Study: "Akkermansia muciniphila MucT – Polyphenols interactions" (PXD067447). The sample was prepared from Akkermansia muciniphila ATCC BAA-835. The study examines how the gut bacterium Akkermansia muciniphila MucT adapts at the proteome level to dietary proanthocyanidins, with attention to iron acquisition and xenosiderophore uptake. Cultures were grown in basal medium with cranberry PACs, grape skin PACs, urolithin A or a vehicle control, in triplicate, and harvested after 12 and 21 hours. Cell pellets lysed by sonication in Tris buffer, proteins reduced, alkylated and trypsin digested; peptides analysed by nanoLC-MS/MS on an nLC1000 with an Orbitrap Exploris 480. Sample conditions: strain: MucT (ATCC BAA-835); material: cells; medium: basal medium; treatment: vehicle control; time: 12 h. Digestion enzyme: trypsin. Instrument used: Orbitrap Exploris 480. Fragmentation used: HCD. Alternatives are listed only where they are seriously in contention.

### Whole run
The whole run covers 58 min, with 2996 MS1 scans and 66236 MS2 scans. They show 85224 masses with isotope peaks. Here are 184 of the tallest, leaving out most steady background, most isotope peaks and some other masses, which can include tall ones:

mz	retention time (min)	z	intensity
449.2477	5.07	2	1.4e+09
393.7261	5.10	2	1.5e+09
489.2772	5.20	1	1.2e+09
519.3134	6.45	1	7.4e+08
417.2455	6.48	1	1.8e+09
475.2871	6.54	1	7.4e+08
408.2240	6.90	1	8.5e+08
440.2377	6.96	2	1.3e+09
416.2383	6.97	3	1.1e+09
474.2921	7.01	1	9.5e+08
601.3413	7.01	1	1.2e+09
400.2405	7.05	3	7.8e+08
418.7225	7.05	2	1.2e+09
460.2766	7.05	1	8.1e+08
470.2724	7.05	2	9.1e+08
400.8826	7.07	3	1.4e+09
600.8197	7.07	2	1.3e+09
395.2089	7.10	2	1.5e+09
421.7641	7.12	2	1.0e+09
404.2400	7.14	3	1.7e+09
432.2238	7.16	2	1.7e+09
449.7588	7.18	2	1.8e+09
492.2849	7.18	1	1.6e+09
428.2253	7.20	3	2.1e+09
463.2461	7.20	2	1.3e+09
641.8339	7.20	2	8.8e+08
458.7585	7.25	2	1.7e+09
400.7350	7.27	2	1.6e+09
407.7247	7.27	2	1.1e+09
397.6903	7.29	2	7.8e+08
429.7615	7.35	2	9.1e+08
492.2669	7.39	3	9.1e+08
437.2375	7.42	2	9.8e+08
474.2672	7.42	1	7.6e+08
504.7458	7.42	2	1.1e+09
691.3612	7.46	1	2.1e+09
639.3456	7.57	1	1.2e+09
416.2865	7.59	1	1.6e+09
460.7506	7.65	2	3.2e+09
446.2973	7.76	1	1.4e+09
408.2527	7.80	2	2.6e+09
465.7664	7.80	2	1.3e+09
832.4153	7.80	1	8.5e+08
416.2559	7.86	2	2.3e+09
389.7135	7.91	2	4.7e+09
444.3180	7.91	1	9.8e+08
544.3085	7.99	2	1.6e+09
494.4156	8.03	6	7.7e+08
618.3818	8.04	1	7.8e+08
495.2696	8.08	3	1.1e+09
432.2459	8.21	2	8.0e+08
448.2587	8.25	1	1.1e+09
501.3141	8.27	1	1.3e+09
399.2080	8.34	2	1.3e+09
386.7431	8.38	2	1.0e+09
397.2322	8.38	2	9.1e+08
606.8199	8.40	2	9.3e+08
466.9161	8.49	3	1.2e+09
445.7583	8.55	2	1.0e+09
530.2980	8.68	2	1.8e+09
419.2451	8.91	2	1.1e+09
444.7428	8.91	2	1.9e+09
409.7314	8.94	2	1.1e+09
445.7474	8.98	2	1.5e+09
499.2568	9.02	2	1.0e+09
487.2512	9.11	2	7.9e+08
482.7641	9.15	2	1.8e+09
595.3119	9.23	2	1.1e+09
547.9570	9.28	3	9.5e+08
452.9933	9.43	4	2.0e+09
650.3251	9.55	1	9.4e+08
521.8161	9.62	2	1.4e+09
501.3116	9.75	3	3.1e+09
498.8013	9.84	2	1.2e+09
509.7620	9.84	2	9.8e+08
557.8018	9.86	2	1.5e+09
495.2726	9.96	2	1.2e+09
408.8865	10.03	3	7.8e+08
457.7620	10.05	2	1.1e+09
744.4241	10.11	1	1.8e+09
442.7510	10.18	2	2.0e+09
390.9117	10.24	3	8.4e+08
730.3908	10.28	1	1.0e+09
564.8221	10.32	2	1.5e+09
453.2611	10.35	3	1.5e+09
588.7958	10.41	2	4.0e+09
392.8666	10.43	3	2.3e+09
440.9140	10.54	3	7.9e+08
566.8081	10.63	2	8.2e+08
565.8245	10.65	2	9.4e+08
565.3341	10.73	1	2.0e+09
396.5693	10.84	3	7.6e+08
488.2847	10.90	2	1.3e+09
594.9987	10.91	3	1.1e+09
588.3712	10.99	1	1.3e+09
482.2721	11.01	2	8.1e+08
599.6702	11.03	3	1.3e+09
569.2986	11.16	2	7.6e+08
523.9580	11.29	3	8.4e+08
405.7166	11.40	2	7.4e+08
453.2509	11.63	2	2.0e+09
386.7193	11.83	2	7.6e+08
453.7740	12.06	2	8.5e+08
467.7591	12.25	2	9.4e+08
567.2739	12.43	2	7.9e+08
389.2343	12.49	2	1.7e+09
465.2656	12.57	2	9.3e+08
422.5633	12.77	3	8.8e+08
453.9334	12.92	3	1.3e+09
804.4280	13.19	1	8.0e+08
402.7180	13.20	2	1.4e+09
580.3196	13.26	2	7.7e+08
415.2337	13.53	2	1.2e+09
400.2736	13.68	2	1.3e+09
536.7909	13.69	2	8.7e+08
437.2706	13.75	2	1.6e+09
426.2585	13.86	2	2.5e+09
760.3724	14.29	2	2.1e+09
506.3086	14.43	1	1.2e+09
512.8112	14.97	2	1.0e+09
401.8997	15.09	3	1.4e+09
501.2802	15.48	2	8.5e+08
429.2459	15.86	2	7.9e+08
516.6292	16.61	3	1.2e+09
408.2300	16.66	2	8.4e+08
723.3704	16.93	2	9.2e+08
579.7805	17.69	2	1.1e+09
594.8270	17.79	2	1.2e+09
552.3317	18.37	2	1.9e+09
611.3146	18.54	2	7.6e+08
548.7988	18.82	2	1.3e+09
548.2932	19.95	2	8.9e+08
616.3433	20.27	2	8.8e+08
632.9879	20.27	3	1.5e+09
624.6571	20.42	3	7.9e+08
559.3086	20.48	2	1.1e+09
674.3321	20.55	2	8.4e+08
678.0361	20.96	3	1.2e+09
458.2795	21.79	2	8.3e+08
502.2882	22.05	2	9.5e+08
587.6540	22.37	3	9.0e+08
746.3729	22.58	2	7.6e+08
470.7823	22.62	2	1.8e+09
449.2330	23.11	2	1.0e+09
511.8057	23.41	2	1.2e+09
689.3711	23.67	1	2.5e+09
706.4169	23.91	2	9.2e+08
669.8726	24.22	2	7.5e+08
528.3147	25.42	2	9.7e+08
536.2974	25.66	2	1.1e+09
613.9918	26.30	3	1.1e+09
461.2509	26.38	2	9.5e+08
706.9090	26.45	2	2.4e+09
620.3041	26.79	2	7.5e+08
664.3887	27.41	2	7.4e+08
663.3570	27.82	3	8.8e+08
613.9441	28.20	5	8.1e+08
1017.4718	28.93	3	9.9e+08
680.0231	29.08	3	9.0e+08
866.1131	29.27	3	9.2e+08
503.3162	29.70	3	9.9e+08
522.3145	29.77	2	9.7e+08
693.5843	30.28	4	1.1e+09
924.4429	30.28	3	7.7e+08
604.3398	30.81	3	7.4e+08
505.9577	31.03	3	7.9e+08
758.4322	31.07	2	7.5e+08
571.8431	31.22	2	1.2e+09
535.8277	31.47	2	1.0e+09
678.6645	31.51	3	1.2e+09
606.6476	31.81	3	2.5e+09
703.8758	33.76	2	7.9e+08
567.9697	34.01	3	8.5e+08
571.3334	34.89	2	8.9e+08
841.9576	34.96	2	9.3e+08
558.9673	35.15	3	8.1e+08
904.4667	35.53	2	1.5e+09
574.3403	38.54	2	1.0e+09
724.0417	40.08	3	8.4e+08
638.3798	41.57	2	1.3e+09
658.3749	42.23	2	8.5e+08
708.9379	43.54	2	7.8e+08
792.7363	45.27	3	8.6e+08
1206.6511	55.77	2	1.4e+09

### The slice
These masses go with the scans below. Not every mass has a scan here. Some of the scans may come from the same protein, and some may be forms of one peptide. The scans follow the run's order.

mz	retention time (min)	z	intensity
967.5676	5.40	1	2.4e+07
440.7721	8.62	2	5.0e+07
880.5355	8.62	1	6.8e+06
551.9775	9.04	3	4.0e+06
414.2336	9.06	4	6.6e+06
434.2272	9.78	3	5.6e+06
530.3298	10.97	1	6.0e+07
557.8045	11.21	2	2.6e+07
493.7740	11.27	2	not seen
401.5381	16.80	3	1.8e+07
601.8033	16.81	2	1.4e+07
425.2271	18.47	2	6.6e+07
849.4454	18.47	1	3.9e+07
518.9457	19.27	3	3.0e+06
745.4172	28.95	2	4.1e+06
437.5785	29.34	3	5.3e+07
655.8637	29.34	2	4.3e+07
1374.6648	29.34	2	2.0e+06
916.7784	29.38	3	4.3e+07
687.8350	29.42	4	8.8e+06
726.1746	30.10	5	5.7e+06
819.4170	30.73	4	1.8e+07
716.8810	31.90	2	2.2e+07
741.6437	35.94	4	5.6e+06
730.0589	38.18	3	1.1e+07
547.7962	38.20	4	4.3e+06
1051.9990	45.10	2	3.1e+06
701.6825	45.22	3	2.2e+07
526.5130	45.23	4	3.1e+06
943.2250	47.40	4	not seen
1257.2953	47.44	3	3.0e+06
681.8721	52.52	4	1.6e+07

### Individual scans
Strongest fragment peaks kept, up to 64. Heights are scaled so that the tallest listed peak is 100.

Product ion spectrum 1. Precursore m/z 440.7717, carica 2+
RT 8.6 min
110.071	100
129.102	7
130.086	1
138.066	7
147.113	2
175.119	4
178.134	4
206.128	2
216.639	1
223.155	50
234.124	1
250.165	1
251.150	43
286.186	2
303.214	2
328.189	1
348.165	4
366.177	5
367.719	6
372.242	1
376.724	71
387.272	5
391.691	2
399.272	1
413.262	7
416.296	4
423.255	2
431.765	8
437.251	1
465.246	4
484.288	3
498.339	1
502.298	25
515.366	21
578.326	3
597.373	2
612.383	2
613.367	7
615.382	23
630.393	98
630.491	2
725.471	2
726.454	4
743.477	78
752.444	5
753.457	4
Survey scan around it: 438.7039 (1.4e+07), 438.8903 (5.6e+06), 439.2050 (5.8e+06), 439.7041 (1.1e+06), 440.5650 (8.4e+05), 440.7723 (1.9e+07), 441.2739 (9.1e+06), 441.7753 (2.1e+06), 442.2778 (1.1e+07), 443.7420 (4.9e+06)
Interpretation: HLDVIRK
Conf.: 99%
Source protein: Beta-galactosidase (Amuc_1686, B2UM60)
Annotated peaks:
110.07: H immonium
129.10: y1-18
130.09: y1-17
147.11: y1
223.16: a2
251.15: b2
286.19: y2-17
303.21: y2
328.19: internal LDV
348.17: b3-18
366.18: b3
367.72: b6^2
372.24: y6^2
399.27: y3-17
416.30: y3
431.77: p-18^2
437.25: a4
465.25: b4
484.29: internal DVIR
498.34: y4-17
515.37: y4
578.33: b5
612.38: y5-18
613.37: y5-17
630.39: y5
725.47: y6-18
726.45: y6-17
743.48: y6

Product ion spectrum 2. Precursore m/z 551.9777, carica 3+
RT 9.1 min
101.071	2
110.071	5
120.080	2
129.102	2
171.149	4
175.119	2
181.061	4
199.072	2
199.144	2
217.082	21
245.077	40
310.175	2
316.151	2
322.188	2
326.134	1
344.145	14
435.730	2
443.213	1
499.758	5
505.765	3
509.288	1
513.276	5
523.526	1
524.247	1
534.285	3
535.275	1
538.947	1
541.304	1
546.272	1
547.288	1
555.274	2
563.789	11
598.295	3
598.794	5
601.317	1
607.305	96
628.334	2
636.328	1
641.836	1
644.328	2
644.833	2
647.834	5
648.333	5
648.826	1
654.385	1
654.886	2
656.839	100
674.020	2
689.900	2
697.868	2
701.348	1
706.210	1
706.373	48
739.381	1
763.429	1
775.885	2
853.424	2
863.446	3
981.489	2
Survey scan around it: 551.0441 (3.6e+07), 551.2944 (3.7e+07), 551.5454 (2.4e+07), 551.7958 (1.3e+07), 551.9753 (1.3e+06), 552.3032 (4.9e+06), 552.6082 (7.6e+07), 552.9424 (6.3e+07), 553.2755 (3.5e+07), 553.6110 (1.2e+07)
Interpretation: GAFANLEKHKGKTPR
Conf.: 90%
Source protein: Beta-galactosidase (Amuc_1686, B2UM60)
Annotated peaks:
101.07: a2
110.07: H immonium
120.08: F immonium
175.12: y1
443.21: b5-18
509.29: y13^3
541.30: y5-17
654.39: y11^2
654.89: y11^2 iso1
689.90: y12^2
763.43: y13^2

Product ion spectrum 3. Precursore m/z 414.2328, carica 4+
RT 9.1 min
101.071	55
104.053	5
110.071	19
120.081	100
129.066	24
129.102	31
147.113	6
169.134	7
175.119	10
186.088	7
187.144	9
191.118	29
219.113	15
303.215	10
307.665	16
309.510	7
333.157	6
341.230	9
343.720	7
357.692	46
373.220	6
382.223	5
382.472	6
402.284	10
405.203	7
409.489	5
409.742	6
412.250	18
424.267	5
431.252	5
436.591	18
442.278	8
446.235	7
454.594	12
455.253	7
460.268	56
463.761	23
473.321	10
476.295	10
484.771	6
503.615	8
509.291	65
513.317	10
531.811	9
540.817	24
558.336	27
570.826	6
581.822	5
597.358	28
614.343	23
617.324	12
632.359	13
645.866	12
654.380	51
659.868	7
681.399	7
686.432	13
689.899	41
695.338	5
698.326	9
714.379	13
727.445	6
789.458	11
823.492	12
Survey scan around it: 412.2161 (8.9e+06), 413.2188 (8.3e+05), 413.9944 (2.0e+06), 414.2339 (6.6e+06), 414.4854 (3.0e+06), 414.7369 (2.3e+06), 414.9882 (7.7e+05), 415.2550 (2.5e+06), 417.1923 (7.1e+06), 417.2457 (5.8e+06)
The same neutral mass as scan 2, at another charge and at about the same time. The peaks in common include that scan's y1, y11^2, y12^2 and y13^3.
Interpretation: GAFANLEKHKGKTPR
Conf.: 90%
Source protein: Beta-galactosidase (Amuc_1686, B2UM60)
Annotated peaks:
101.07: a2
110.07: H immonium
120.08: F immonium
129.07: b2
175.12: y1
186.09: internal AN
191.12: internal AF-28
219.11: internal AF
333.16: internal FAN
343.72: y6^2
373.22: y3
382.22: y13^4
382.47: y13^4 iso1
412.25: y7^2
436.59: y11^3
460.27: y12^3
476.30: y8^2
509.29: y13^3
531.81: y9-18^2
540.82: y9^2
558.34: y5
597.36: y10^2
645.87: y11-17^2
654.38: y11^2
686.43: y6
689.90: y12^2
823.49: y7
Further peaks fit a co-eluting peptide: RLATATIHNTTAVKR, 4+, precursor 413.99. Ions: y2 303.22, b3 341.23, y3 402.28, b4 442.28, y4 473.32, b5 513.32, b7 727.45, y7 789.46

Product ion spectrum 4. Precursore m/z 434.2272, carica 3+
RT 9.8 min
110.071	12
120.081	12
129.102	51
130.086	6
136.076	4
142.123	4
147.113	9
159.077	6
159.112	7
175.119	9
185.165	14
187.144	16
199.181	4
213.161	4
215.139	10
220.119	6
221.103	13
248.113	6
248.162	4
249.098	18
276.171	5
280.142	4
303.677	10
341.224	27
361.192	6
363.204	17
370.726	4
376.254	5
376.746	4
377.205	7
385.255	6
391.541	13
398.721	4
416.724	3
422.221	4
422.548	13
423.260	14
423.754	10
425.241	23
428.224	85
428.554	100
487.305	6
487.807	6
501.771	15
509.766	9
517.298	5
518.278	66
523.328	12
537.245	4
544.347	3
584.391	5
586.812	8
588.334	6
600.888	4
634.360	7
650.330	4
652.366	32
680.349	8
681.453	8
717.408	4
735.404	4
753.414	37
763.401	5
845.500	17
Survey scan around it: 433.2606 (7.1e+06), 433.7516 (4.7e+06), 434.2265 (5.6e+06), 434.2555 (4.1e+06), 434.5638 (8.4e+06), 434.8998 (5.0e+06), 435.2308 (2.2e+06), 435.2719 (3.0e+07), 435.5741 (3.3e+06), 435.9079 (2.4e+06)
Interpretation: QHWKDRFQR
Conf.: 99%
Source protein: Beta-galactosidase (Amuc_1686, B2UM60)
Annotated peaks:
110.07: H immonium
120.08: F immonium
175.12: y1
248.11: b2-18
249.10: b2-17
303.68: y4^2
361.19: y5^2
391.54: y8^3
416.72: y6-17^2
425.24: y6^2
428.22: p-18^3
428.55: p-17^3
509.77: y7-17^2
518.28: y7^2
586.81: y8^2
588.33: y4-18

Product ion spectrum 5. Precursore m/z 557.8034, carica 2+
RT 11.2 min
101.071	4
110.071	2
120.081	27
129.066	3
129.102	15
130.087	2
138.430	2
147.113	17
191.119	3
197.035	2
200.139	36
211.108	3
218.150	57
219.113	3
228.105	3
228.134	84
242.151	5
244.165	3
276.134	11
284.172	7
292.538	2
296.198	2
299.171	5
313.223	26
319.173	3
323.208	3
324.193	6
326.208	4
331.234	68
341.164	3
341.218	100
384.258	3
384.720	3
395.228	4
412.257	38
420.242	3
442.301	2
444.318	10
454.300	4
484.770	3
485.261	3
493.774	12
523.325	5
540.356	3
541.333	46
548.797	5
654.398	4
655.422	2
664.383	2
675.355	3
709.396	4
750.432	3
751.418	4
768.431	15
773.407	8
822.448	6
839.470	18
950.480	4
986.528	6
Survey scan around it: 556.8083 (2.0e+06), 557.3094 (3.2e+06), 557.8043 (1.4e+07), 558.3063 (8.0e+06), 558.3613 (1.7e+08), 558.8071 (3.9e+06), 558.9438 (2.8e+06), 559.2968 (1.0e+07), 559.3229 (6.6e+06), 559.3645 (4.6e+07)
Relative to scan 3, this peptide measures about 539.31 Da lighter. The peaks in common include that scan's b2. Shifted by that mass, divided by the ion's charge: scan 3's y11^2 to 384.72 (y6^2 here), y12^2 to 420.24 (y7^2 here).
Interpretation: GAFANLEKHK
Conf.: 99%
Source protein: Beta-galactosidase (Amuc_1686, B2UM60)
Annotated peaks:
101.07: a2
110.07: H immonium
120.08: F immonium
129.07: b2
129.10: y1-18
130.09: y1-17
147.11: y1
276.13: b3
284.17: y2
299.17: internal ANL
384.72: y6^2
420.24: y7^2
484.77: y8-18^2
485.26: y8-17^2
493.77: y8^2
548.80: p-18^2
654.40: y5
750.43: y6-18
751.42: y6-17
768.43: y6
822.45: y7-17
839.47: y7
950.48: b9-18
986.53: y8

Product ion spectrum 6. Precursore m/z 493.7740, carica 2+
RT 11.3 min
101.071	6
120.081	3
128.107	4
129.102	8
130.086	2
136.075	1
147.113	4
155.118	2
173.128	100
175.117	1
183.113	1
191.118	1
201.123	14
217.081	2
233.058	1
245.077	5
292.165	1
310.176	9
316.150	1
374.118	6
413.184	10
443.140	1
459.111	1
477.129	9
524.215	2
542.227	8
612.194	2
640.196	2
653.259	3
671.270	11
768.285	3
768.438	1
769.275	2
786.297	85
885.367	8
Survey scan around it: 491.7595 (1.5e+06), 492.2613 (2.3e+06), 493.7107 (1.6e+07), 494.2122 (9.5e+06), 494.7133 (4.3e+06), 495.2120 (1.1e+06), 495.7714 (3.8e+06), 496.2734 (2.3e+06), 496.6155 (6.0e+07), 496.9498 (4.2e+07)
Interpretation: FANLEKHK
Conf.: 50%
Not ruled out: other, probability 50%
Source protein: Beta-galactosidase (Amuc_1686, B2UM60), if the peptide is right
Annotated peaks:
120.08: F immonium
129.10: y1-18
130.09: y1-17
147.11: y1
191.12: a2
768.44: y6

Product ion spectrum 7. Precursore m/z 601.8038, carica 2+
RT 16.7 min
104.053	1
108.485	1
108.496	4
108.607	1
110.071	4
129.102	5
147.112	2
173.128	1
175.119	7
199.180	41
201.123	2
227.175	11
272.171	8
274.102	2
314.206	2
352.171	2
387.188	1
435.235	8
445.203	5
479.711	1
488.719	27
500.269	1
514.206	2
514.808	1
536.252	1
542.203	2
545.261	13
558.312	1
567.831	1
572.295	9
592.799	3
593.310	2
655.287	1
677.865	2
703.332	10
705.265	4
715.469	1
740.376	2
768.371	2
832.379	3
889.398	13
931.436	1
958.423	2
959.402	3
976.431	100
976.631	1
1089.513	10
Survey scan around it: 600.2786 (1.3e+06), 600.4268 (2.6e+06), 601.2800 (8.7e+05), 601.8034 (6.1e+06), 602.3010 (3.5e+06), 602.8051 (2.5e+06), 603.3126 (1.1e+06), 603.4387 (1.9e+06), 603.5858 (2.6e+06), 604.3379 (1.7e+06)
Interpretation: IISGEMHYPR
Conf.: 99%
Source protein: Beta-galactosidase (Amuc_1686, B2UM60)
Annotated peaks:
104.05: M immonium
110.07: H immonium
173.13: internal IS-28
175.12: y1
199.18: a2
201.12: internal IS
227.18: b2
272.17: y2
274.10: internal SGE
314.21: b3
352.17: y5^2
387.19: internal ISGE
435.24: y3
445.20: y7^2
479.71: y8-18^2
488.72: y8^2
500.27: b5
536.25: y9-18^2
545.26: y9^2
572.30: y4
592.80: p-18^2
703.33: y5
740.38: a7
768.37: b7
832.38: y6
889.40: y7
931.44: b8
958.42: y8-18
959.40: y8-17
976.43: y8
1089.51: y9

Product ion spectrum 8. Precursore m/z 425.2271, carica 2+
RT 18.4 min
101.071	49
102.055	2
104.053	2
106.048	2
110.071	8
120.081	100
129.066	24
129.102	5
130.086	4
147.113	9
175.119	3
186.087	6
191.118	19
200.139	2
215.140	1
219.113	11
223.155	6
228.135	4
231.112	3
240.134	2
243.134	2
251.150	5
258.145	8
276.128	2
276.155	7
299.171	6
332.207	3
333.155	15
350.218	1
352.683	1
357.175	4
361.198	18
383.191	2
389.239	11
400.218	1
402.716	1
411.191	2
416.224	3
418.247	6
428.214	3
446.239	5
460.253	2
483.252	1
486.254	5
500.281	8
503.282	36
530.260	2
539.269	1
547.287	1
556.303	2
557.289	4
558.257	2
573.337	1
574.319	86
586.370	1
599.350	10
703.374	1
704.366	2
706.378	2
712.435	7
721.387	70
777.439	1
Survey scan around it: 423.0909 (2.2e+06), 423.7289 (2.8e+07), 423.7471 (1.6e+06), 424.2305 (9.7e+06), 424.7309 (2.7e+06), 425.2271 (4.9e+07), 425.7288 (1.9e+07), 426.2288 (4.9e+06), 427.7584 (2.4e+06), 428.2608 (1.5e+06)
Compared with scan 5, the neutral mass is about 265.15 Da lighter. Recurring here: that scan's b2 and y1. Moved by the same mass, divided by the ion's charge: scan 5's y5 to 389.24 (y3 here), y6 to 503.28 (y4 here), y7 to 574.32 (y5 here), y8 to 721.39 (y6 here), y8^2 to 361.20 (y6^2 here).
Interpretation: GAFANLEK
Conf.: 99%
Source protein: Beta-galactosidase (Amuc_1686, B2UM60)
Annotated peaks:
101.07: a2
102.06: E immonium
120.08: F immonium
129.07: b2
129.10: y1-18
130.09: y1-17
147.11: y1
186.09: internal AN
191.12: internal AF-28
200.14: internal NL-28
215.14: internal LE-28
219.11: internal AF
228.14: internal NL
243.13: internal LE
258.15: y2-18
276.16: y2
299.17: internal ANL
333.16: internal FAN
352.68: y6-17^2
357.18: internal NLE
361.20: y6^2
389.24: y3
416.22: p-18^2
428.21: internal ANLE
446.24: internal FANL
486.25: y4-17
503.28: y4
556.30: y5-18
557.29: y5-17
574.32: y5
703.37: y6-18
704.37: y6-17
721.39: y6

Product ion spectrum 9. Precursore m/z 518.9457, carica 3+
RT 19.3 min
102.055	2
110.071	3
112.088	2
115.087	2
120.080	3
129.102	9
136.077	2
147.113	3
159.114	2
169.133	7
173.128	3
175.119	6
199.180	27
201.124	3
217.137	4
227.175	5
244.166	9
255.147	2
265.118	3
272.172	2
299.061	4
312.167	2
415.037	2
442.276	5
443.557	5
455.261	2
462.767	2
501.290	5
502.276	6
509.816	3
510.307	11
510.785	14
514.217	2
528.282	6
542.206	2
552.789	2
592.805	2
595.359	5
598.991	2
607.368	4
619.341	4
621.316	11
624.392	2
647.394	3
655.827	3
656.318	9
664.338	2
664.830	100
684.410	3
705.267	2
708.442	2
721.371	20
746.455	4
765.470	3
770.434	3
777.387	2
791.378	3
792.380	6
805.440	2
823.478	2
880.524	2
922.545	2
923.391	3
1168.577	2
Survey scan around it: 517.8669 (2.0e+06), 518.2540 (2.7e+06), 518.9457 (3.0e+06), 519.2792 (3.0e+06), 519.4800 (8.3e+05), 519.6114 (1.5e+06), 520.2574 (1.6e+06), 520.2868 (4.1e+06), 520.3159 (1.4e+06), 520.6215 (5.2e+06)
Relative to scan 7, the neutral mass is about 352.22 Da heavier. The peaks in common include that scan's b2, y1 and y2. Shifted by that mass, divided by the ion's charge: that scan's y5^2 to 528.28 (y8^2 here), y7^2 to 621.32 (y10^2 here), y8^2 to 664.83 (y11^2 here), y9^2 to 721.37 (y12^2 here).
Interpretation: IISGEMHYPRVPR
Conf.: 99%
Source protein: Beta-galactosidase (Amuc_1686, B2UM60)
Annotated peaks:
102.06: E immonium
110.07: H immonium
112.09: R-17 immonium
136.08: Y immonium
173.13: internal IS-28
175.12: y1
199.18: a2
201.12: internal IS
227.18: b2
255.15: y2-17
272.17: y2
443.56: y11^3
462.77: y7^2
528.28: y8^2
592.81: b10^2
607.37: y5-17
621.32: y10^2
624.39: y5
655.83: y11-18^2
656.32: y11-17^2
664.83: y11^2
721.37: y12^2
770.43: y6-17

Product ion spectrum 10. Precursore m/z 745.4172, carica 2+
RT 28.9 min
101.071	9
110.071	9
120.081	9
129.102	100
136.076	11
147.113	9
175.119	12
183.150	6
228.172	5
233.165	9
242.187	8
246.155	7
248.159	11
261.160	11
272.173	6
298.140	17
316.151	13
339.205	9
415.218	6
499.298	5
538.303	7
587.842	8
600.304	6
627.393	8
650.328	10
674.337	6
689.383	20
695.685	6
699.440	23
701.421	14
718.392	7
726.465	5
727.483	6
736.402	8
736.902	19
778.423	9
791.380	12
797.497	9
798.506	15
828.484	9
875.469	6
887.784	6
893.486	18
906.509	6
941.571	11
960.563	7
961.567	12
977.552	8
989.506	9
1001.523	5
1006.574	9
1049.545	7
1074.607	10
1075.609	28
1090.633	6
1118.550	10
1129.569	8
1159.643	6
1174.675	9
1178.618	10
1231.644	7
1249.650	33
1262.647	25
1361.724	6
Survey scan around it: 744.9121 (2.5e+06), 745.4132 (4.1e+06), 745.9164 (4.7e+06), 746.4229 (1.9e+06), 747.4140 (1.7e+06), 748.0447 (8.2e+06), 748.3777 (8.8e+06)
Interpretation: KVCSMLEPLQITK
Conf.: 90%
Source protein: Beta-galactosidase (Amuc_1686, B2UM60)
Annotated peaks:
101.07: Q immonium
129.10: y1-18
147.11: y1
228.17: b2
248.16: y2
339.21: internal PLQ
699.44: y6
736.40: p-18^2
736.90: p-17^2
791.38: b7
828.48: y7
941.57: y8
1001.52: b9
1129.57: b10
1159.64: y10
1262.65: y11
1361.72: y12

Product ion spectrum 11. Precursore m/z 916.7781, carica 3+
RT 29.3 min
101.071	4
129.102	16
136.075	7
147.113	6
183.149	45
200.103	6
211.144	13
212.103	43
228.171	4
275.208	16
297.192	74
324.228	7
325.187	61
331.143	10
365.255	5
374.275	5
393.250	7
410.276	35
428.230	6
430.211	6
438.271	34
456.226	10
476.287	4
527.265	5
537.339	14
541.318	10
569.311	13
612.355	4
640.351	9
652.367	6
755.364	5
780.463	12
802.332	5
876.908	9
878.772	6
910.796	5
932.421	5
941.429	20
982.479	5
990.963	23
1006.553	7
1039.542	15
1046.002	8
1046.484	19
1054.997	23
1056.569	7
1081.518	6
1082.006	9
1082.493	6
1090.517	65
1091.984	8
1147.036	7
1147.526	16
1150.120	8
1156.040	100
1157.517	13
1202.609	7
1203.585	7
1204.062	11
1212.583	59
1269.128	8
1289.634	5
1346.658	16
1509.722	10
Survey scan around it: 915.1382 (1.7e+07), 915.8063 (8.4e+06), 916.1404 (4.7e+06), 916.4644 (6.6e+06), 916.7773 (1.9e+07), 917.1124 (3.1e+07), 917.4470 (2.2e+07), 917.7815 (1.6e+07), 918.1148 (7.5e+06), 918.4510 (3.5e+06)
Interpretation: GGPIIMAQVENEYGSYGSDKDYVKK
Conf.: 99%
Source protein: Beta-galactosidase (Amuc_1686, B2UM60)
Annotated peaks:
101.07: Q immonium
129.10: y1-18
136.08: Y immonium
147.11: y1
183.15: internal PI-28
200.10: internal AQ
211.14: internal PI
212.10: b3
228.17: internal VK
275.21: y2
297.19: a4
324.23: internal PII
325.19: b4
331.14: internal MAQ
374.28: y3
410.28: a5
430.21: internal MAQV
438.27: b5
537.34: y4
541.32: a6
569.31: b6
612.36: a7
640.35: b7
652.37: y5
755.36: y13^2
780.46: y6
876.91: y15^2
932.42: y16-18^2
941.43: y16^2
990.96: y17^2
1039.54: y9
1046.48: y18-17^2
1055.00: y18^2
1082.01: y19-17^2
1090.52: y19^2
1147.04: y20-18^2
1147.53: y20-17^2
1156.04: y20^2
1202.61: y10
1204.06: y21-17^2
1212.58: y21^2
1289.63: y11
1346.66: y12
1509.72: y13

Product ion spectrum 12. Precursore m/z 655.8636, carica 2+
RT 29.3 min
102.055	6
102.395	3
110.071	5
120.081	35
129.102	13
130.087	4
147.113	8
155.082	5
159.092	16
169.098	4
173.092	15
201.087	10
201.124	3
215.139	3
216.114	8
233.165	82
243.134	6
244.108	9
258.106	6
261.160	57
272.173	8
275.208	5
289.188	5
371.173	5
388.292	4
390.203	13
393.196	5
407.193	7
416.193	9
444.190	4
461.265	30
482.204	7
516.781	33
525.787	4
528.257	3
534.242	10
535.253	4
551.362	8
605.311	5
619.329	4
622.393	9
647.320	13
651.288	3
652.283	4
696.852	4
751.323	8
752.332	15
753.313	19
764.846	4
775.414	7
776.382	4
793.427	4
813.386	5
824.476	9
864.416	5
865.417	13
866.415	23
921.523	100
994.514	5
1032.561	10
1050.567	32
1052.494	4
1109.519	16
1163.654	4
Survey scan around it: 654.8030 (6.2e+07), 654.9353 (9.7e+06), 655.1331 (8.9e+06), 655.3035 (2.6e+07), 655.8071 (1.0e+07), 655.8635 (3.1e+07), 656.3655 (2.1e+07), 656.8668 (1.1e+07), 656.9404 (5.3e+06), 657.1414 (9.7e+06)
Interpretation: FLEPAMAYLKK
Conf.: 99%
Source protein: Beta-galactosidase (Amuc_1686, B2UM60)
Annotated peaks:
102.06: E immonium
120.08: F immonium
129.10: y1-18
130.09: y1-17
147.11: y1
169.10: internal PA
215.14: internal LE-28
233.17: a2
243.13: internal LE
261.16: b2
275.21: y2
371.17: internal PAMA
388.29: y3
390.20: b3
461.27: y8^2
516.78: y9-18^2
525.79: y9^2
534.24: internal PAMAY
551.36: y4
622.39: y5
647.32: internal PAMAYL
824.48: y7
921.52: y8
1032.56: y9-18
1050.57: y9
1163.65: y10

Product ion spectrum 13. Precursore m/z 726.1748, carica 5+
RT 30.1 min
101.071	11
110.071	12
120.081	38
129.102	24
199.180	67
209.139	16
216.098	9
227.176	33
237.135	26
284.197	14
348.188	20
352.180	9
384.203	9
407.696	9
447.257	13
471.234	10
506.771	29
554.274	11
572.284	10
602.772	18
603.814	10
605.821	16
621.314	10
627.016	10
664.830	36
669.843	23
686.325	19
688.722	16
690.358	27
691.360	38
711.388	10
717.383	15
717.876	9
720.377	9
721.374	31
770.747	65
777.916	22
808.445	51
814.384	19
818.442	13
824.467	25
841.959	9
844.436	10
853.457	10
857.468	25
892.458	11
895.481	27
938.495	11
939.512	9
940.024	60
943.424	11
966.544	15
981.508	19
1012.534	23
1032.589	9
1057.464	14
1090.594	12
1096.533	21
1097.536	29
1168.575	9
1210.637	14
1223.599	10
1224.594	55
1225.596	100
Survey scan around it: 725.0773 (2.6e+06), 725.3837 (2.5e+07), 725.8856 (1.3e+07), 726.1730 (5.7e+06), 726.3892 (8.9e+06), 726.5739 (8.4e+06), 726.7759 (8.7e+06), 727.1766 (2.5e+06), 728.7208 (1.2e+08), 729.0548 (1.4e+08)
Compared with scan 9, the neutral mass is about 2072.02 Da heavier. Shared peaks include scan 9's y10^2, y11^2 and y12^2.
Interpretation: HVFSTNQENFLMDGKPVKIISGEMHYPRVPR
Conf.: 99%
Source protein: Beta-galactosidase (Amuc_1686, B2UM60)
Annotated peaks:
101.07: Q immonium
110.07: H immonium
120.08: F immonium
199.18: internal II-28
209.14: a2
216.10: internal TN
227.18: internal II
237.14: b2
384.20: b3
407.70: b7^2
471.23: b4
554.27: b5-18
572.28: b5
602.77: b10^2
621.31: y10^2
627.02: y16^3
664.83: y11^2
686.33: b6
688.72: y18^3
721.37: y12^2
770.75: y20^3
777.92: y13^2
808.45: y21^3
814.38: b7
841.96: y14^2
857.47: y22^3
895.48: y23^3
938.50: y24^3
940.02: y16^2
943.42: b8
1032.59: y18^2
1057.46: b9
1223.60: y10-18
1224.59: y10-17

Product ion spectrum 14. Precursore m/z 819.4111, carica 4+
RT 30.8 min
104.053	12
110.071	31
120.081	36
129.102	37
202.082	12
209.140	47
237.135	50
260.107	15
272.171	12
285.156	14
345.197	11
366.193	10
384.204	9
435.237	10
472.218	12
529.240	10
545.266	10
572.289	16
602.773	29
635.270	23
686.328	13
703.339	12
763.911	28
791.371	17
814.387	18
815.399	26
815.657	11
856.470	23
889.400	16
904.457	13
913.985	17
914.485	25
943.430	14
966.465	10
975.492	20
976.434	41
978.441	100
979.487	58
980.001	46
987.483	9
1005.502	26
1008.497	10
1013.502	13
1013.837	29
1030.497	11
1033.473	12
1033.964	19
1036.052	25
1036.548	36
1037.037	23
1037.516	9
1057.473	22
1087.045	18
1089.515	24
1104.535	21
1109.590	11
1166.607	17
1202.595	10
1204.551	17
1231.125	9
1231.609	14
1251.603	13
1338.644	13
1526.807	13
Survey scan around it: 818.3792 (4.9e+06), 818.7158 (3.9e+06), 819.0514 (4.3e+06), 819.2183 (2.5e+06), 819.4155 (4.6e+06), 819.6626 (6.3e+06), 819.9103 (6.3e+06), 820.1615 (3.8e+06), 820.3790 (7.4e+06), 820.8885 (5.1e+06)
Against scan 13, the neutral mass is about 352.22 Da lighter. The peaks in common include scan 13's b2, b3, b5, b6, b7, b8, b9 and b10^2. Moved by the same mass, divided by the ion's charge: scan 13's y12^2 to 545.27 (y9^2 here), y16^2 to 763.91 (y13^2 here), y18^2 to 856.47 (y15^2 here).
Interpretation: HVFSTNQENFLMDGKPVKIISGEMHYPR
Conf.: 99%
Source protein: Beta-galactosidase (Amuc_1686, B2UM60)
Annotated peaks:
104.05: M immonium
110.07: H immonium
120.08: F immonium
209.14: a2
237.14: b2
272.17: y2
366.19: b3-18
384.20: b3
435.24: y3
472.22: b8^2
529.24: b9^2
545.27: y9^2
572.29: b5
602.77: b10^2
686.33: b6
703.34: y5
763.91: y13^2
814.39: b7
856.47: y15^2
889.40: y7
913.99: y16^2
914.49: y16^2 iso1
943.43: b8
976.43: y8
1013.50: y26^3
1013.84: y26^3 iso1
1036.05: y18^2
1036.55: y18^2 iso1
1057.47: b9
1089.52: y9
1109.59: y19^2
1166.61: y20^2
1202.60: y10
1204.55: b10
1231.13: y21^2
1526.81: y13

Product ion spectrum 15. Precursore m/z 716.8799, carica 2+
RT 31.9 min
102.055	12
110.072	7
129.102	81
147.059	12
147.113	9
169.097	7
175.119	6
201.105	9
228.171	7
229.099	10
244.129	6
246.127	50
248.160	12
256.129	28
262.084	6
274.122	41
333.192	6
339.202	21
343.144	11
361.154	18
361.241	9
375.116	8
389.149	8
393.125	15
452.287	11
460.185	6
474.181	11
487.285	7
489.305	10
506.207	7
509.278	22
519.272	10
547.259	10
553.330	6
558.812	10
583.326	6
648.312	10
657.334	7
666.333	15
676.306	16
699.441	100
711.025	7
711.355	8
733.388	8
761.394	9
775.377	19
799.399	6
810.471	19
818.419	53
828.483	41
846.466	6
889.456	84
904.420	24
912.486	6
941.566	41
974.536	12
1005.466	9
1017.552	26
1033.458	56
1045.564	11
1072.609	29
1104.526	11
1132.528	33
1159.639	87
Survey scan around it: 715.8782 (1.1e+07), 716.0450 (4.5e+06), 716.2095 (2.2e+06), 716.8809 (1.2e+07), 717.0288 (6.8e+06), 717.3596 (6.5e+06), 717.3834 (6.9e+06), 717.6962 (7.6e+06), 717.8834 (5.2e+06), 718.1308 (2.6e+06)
Relative to scan 10, this peptide measures about 57.07 Da lighter. The peaks in common include that scan's y1, y2, y6, y7, y8 and y10.
Interpretation: VC[+71.0371]SMLEPLQITK
Conf.: 75%
Not ruled out: other, probability 25%
Source protein: Beta-galactosidase (Amuc_1686, B2UM60), if the peptide is right
Annotated peaks:
102.06: E immonium
129.10: y1-18
147.11: y1
246.13: a2
248.16: y2
274.12: b2
339.20: internal PLQ
343.14: b3-18
361.15: b3
361.24: y3
375.12: internal C[+71.0371]SM-18
393.13: internal C[+71.0371]SM
452.29: internal PLQI
474.18: b4-18
489.31: y4
506.21: internal C[+71.0371]SML
699.44: y6
810.47: y7-18
828.48: y7
941.57: y8
1072.61: y9
1159.64: y10

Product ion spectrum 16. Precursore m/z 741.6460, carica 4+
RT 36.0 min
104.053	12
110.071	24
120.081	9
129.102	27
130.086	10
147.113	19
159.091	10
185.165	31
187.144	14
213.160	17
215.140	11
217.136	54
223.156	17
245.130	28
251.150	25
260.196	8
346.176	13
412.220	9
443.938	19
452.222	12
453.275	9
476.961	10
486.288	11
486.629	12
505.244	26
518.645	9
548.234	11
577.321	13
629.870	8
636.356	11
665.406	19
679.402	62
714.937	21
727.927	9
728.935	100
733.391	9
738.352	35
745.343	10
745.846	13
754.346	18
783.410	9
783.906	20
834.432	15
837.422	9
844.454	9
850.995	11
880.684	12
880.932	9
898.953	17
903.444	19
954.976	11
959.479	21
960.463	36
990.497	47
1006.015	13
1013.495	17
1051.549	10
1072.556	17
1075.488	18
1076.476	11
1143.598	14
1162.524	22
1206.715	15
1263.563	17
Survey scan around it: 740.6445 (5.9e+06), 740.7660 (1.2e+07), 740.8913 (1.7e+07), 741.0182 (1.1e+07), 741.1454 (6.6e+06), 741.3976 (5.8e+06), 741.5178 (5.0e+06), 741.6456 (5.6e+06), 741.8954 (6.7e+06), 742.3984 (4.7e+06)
Interpretation: HLDVIRKELPGVVPFTSDGPNDWMIK
Conf.: 99%
Source protein: Beta-galactosidase (Amuc_1686, B2UM60)
Annotated peaks:
104.05: M immonium
110.07: H immonium
120.08: F immonium
129.10: y1-18
130.09: y1-17
147.11: y1
159.09: W immonium
185.17: internal VI-28
213.16: internal VI
217.14: internal PF-28
223.16: a2
245.13: internal PF
251.15: b2
260.20: y2
346.18: internal PFT
452.22: y7^2
453.28: b12^3
486.29: b13^3
518.65: b14^3
548.23: internal PFTSD
577.32: y4
629.87: b11^2
679.40: b12^2
728.94: b13^2
745.34: y13-18^2
745.85: y13-17^2
754.35: y13^2
851.00: b15^2
903.44: y7
960.46: y8
1075.49: y9
1162.52: y10
1263.56: y11

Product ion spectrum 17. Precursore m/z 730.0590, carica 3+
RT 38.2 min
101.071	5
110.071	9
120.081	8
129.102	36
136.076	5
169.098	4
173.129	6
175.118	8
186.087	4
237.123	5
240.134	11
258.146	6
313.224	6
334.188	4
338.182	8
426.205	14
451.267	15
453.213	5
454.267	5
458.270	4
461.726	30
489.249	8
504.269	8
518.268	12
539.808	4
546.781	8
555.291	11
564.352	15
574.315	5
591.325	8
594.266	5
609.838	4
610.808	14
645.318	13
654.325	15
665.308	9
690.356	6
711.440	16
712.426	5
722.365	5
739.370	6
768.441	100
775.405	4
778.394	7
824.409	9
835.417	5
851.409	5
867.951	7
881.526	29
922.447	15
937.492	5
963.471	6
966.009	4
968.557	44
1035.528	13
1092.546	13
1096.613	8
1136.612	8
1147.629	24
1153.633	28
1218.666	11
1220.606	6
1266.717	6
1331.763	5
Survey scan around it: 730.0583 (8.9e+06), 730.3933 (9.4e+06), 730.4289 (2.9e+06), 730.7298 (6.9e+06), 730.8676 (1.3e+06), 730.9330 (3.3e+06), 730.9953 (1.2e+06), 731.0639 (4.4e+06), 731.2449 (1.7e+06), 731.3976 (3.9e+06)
Interpretation: KEPVHMEALGQSLGFILYR
Conf.: 99%
Source protein: Beta-galactosidase (Amuc_1686, B2UM60)
Annotated peaks:
101.07: Q immonium
110.07: H immonium
120.08: F immonium
136.08: Y immonium
169.10: b3-18^2
175.12: y1
186.09: internal GQ
240.13: b2-18
258.15: b2
334.19: internal PVH
338.18: y2
426.21: b7^2
451.27: y3
453.21: b8-17^2
454.27: b4
461.73: b8^2
518.27: b9^2
539.81: y9-18^2
546.78: b10^2
564.35: y4
591.33: b5
594.27: internal PVHME
610.81: b11^2
645.32: b12-18^2
654.33: b12^2
665.31: internal PVHMEA
722.37: b6
739.37: b14^2
768.44: y6
851.41: b7
867.95: y15^2
881.53: y7
922.45: b8
966.01: y17^2
968.56: y8
1035.53: b9
1092.55: b10
1096.61: y9
1136.61: y10-17
1153.63: y10
1220.61: b11
1266.72: y11
Further peaks fit a co-eluting peptide: KLAPLLLFSGGMGR, 2+, precursor 730.43. Ions: b3 313.22, y8 824.41, y9 937.49, y11 1147.63, y12 1218.67

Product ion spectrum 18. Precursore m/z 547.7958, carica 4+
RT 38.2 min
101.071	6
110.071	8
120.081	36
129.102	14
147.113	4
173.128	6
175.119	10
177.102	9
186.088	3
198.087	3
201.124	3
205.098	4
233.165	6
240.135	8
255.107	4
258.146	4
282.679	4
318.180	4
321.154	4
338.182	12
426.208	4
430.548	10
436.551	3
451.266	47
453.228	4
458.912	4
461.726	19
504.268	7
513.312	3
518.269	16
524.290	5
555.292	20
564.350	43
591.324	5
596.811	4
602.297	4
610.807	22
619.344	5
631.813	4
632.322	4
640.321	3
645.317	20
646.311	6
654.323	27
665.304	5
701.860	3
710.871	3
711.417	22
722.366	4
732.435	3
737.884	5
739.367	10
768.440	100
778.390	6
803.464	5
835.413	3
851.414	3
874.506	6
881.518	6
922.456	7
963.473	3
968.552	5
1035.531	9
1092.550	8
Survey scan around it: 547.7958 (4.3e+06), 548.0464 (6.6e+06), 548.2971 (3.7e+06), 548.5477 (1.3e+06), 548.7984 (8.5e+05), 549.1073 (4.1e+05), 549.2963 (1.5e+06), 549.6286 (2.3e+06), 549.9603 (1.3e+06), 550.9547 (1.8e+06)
The same neutral mass as scan 17, at another charge and at about the same time. The peaks in common include that scan's b12^2, y1, y2, y3, y4, y6, y7 and y8.
Interpretation: KEPVHMEALGQSLGFILYR
Conf.: 99%
Source protein: Beta-galactosidase (Amuc_1686, B2UM60)
Annotated peaks:
101.07: Q immonium
110.07: H immonium
120.08: F immonium
173.13: internal SL-28
175.12: y1
177.10: internal GF-28
186.09: internal GQ
201.12: internal SL
205.10: internal GF
240.14: b2-18
258.15: b2
282.68: y4^2
318.18: internal LGF
321.15: y2-17
338.18: y2
426.21: b7^2
436.55: b12^3
451.27: y3
461.73: b8^2
518.27: b9^2
564.35: y4
591.32: b5
602.30: b11-17^2
610.81: b11^2
645.32: b12-18^2
654.32: b12^2
665.30: internal PVHMEA
701.86: b13-18^2
710.87: b13^2
711.42: y5
722.37: b6
768.44: y6
851.41: b7
881.52: y7
968.55: y8
1035.53: b9
1092.55: b10

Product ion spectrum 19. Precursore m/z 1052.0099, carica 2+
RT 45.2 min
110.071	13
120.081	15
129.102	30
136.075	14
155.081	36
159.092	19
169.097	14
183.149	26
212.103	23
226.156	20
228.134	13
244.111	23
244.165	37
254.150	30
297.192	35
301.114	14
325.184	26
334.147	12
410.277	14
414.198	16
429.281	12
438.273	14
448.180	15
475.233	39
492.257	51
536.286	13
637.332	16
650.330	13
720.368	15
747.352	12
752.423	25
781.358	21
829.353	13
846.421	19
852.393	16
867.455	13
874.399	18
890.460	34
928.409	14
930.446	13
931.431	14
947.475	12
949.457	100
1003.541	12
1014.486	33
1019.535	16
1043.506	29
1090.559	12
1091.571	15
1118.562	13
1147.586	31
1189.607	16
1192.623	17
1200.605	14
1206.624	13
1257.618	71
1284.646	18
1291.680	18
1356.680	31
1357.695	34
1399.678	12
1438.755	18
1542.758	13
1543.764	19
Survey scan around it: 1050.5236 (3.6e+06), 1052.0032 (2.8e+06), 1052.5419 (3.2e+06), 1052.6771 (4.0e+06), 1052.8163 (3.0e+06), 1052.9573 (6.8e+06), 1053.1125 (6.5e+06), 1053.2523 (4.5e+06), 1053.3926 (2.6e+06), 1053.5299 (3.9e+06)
Interpretation: INGEFWVGWFDHWGKPK
Conf.: 90%
Source protein: Beta-galactosidase (Amuc_1686, B2UM60)
Annotated peaks:
110.07: H immonium
120.08: F immonium
129.10: y1-18
159.09: W immonium
226.16: y2-18
228.13: b2
244.17: y2
301.11: internal NGE
414.20: b4
429.28: y4
448.18: internal NGEF
747.35: b6
752.42: y6
829.35: b13-17^2
846.42: b7
867.46: y7
930.45: b15^2
1043.51: p-17^2
1200.61: y9
1257.62: y10
1356.68: y11
1357.70: y11 iso1
1542.76: y12
1543.76: y12 iso1
Further peaks fit a co-eluting peptide: GWLSEMDHGAWLLDGYPR, 2+, precursor 1051.99. Ions: b2 244.11, y4 492.26, y6 720.37, y8 1019.54, y10 1147.59, y11 1284.65, y12 1399.68

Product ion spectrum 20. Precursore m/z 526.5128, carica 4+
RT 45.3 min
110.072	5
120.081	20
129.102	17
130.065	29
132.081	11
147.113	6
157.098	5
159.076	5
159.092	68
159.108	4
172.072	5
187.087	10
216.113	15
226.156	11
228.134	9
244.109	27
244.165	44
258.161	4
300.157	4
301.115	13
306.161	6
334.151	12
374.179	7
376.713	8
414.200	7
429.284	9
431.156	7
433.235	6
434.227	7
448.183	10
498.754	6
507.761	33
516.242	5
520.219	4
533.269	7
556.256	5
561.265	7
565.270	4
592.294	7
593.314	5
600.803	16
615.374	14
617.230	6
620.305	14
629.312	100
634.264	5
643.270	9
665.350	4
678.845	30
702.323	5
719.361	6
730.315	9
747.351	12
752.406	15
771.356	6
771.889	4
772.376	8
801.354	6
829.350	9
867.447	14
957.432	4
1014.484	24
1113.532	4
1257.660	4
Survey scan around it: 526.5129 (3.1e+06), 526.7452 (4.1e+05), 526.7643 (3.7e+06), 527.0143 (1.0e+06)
Same neutral mass as scan 19, in a different charge state and at about the same time. Recurring here: that scan's b2, b4, b6, y2, y4 and y7.
Interpretation: INGEFWVGWFDHWGKPK
Conf.: 99%
Source protein: Beta-galactosidase (Amuc_1686, B2UM60)
Annotated peaks:
110.07: H immonium
120.08: F immonium
129.10: y1-18
147.11: y1
157.10: internal VG
159.09: W immonium
172.07: internal NG
216.11: internal GW-28
226.16: y2-18
228.13: b2
244.11: internal GW
244.17: y2
301.12: internal NGE
376.71: y6^2
414.20: b4
429.28: y4
434.23: y7^2
448.18: internal NGEF
498.75: y8-18^2
507.76: y8^2
520.22: internal GEFW
533.27: a5
561.27: b5
592.29: y9-17^2
600.80: y9^2
620.31: y10-18^2
629.31: y10^2
678.85: y11^2
730.32: b6-17
747.35: b6
771.89: y12^2
867.45: y7

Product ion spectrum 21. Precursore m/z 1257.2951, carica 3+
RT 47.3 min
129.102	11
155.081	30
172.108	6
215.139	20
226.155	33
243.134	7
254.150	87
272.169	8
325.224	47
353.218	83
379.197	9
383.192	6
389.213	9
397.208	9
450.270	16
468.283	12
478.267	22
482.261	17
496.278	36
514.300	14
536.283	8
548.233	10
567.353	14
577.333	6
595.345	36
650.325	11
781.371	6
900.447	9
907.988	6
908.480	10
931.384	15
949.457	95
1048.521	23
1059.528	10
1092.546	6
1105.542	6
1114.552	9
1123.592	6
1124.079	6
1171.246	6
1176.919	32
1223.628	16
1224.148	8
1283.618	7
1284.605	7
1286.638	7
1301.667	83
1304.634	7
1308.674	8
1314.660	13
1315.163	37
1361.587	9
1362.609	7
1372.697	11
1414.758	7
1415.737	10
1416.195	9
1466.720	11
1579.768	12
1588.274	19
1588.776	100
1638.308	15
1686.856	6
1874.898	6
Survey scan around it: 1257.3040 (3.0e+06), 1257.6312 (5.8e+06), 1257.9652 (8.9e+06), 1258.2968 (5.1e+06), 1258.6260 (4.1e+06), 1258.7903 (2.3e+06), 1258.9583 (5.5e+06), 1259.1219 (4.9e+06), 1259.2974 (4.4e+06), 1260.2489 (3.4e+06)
Interpretation: ELPGVVPFTSDGPNDWMIKNGTLPGVVPAMNFGGGAK
Conf.: 90%
Source protein: Beta-galactosidase (Amuc_1686, B2UM60)
Annotated peaks:
129.10: y1-18
215.14: a2
243.13: b2
254.15: internal PGV
353.22: internal PGVV
379.20: b4-18
389.21: y5
397.21: b4
450.27: internal PGVVP
468.28: a5
478.27: b5-18
496.28: b5
536.28: y6
548.23: internal PFTSD
567.35: a6
577.33: b6-18
595.35: b6
650.33: y7
781.37: y8
907.99: y19^2
949.46: y10
1048.52: y11
1301.67: y14
1314.66: y26^2
1315.16: y26^2 iso1
1414.76: y15
1579.77: y31-17^2
1588.27: y31^2
1686.86: y18

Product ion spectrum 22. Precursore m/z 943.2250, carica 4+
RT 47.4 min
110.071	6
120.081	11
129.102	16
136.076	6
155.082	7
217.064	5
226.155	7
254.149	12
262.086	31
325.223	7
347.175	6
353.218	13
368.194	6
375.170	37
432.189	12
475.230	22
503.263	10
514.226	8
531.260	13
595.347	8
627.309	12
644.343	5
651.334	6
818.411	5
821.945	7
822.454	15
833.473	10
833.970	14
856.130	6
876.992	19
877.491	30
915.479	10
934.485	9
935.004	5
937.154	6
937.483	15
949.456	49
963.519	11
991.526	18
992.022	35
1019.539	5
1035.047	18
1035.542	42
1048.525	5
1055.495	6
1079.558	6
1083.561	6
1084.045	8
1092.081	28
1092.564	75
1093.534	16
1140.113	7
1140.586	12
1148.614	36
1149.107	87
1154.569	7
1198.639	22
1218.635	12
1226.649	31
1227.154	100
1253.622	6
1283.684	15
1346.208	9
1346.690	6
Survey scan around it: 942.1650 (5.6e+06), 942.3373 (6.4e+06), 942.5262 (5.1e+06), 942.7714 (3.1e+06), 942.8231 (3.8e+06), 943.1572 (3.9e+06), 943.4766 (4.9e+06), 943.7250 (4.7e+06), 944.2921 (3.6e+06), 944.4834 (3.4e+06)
Same neutral mass as scan 21, at another charge and at about the same time. Shared peaks include that scan's b6, y10 and y11.
Interpretation: ELPGVVPFTSDGPNDWMIKNGTLPGVVPAMNFGGGAK
Conf.: 60%
Not ruled out: other, probability 40%
Source protein: Beta-galactosidase (Amuc_1686, B2UM60), if the peptide is right
Annotated peaks:
120.08: F immonium
129.10: y1-18
475.23: y10^2
595.35: b6
651.33: y14^2
949.46: y10
1048.53: y11

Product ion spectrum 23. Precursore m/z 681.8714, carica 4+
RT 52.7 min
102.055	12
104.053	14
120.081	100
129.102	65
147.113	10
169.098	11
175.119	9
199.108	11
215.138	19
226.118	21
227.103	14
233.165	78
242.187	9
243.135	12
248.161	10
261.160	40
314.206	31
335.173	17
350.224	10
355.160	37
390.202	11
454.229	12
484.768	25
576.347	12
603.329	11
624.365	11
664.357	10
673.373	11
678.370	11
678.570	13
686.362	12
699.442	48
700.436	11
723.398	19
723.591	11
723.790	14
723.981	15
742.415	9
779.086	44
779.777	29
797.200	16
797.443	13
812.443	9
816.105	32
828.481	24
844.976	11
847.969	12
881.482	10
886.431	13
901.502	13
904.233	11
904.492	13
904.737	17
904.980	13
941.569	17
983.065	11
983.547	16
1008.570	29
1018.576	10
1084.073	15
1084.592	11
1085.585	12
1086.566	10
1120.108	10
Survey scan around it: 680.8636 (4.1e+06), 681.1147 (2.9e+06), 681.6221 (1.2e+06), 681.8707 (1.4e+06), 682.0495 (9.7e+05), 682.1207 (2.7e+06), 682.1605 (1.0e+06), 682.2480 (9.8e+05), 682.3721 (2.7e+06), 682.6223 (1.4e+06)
Relative to scan 10, the neutral mass is about 1234.64 Da heavier. Shared peaks include scan 10's y1, y2, y6, y7 and y8.
Interpretation: FLEPAMAYLKKVC[+71.0371]SMLEPLQITK
Conf.: 65%
Not ruled out: other, probability 35%
Source protein: Beta-galactosidase (Amuc_1686, B2UM60), if the peptide is right
Annotated peaks:
102.06: E immonium
104.05: M immonium
120.08: F immonium
129.10: y1-18
147.11: y1
233.17: a2
248.16: y2
261.16: b2
350.22: y6^2
390.20: b3
699.44: y6
779.09: y20^3
828.48: y7
844.98: y14^2
941.57: y8
983.07: y16^2
1018.58: y17^2
1084.07: y18^2

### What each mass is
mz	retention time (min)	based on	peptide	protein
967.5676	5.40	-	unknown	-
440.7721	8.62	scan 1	HLDVIRK	Beta-galactosidase (B2UM60)
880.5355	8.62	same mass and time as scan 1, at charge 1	HLDVIRK	Beta-galactosidase (B2UM60)
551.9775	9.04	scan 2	GAFANLEKHKGKTPR	Beta-galactosidase (B2UM60)
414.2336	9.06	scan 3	GAFANLEKHKGKTPR	Beta-galactosidase (B2UM60)
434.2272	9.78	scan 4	QHWKDRFQR	Beta-galactosidase (B2UM60)
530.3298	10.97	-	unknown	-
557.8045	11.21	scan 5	GAFANLEKHK	Beta-galactosidase (B2UM60)
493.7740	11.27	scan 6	FANLEKHK (uncertain)	Beta-galactosidase (B2UM60), if the peptide is right
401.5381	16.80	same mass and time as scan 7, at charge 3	IISGEMHYPR	Beta-galactosidase (B2UM60)
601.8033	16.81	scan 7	IISGEMHYPR	Beta-galactosidase (B2UM60)
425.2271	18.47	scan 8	GAFANLEK	Beta-galactosidase (B2UM60)
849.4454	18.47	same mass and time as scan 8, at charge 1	GAFANLEK	Beta-galactosidase (B2UM60)
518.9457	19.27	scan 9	IISGEMHYPRVPR	Beta-galactosidase (B2UM60)
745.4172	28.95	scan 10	KVCSMLEPLQITK	Beta-galactosidase (B2UM60)
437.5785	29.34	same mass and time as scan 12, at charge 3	FLEPAMAYLKK	Beta-galactosidase (B2UM60)
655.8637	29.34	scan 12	FLEPAMAYLKK	Beta-galactosidase (B2UM60)
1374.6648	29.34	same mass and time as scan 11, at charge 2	GGPIIMAQVENEYGSYGSDKDYVKK	Beta-galactosidase (B2UM60)
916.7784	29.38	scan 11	GGPIIMAQVENEYGSYGSDKDYVKK	Beta-galactosidase (B2UM60)
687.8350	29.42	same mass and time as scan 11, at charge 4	GGPIIMAQVENEYGSYGSDKDYVKK	Beta-galactosidase (B2UM60)
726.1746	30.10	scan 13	HVFSTNQENFLMDGKPVKIISGEMHYPRVPR	Beta-galactosidase (B2UM60)
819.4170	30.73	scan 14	HVFSTNQENFLMDGKPVKIISGEMHYPR	Beta-galactosidase (B2UM60)
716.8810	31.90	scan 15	VC[+71.0371]SMLEPLQITK (uncertain)	Beta-galactosidase (B2UM60), if the peptide is right
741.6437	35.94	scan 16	HLDVIRKELPGVVPFTSDGPNDWMIK	Beta-galactosidase (B2UM60)
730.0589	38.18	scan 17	KEPVHMEALGQSLGFILYR	Beta-galactosidase (B2UM60)
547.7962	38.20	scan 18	KEPVHMEALGQSLGFILYR	Beta-galactosidase (B2UM60)
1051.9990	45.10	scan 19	INGEFWVGWFDHWGKPK	Beta-galactosidase (B2UM60)
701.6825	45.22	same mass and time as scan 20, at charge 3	INGEFWVGWFDHWGKPK	Beta-galactosidase (B2UM60)
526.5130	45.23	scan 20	INGEFWVGWFDHWGKPK	Beta-galactosidase (B2UM60)
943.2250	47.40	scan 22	ELPGVVPFTSDGPNDWMIKNGTLPGVVPAMNFGGGAK (uncertain)	Beta-galactosidase (B2UM60), if the peptide is right
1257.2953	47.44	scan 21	ELPGVVPFTSDGPNDWMIKNGTLPGVVPAMNFGGGAK	Beta-galactosidase (B2UM60)
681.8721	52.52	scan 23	FLEPAMAYLKKVC[+71.0371]SMLEPLQITK (uncertain)	Beta-galactosidase (B2UM60), if the peptide is right

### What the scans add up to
- Scans 1, 2, 3, 4, 5, 7, 8, 9, 10, 11, 12, 13, 14, 16, 17, 18, 19, 20 and 21: 16 peptides of Beta-galactosidase (Amuc_1686, B2UM60). These scans cover residues 32-71, 154-277 and 396-414 of its 780 residues. Scans 6, 15, 22 and 23 may belong here too.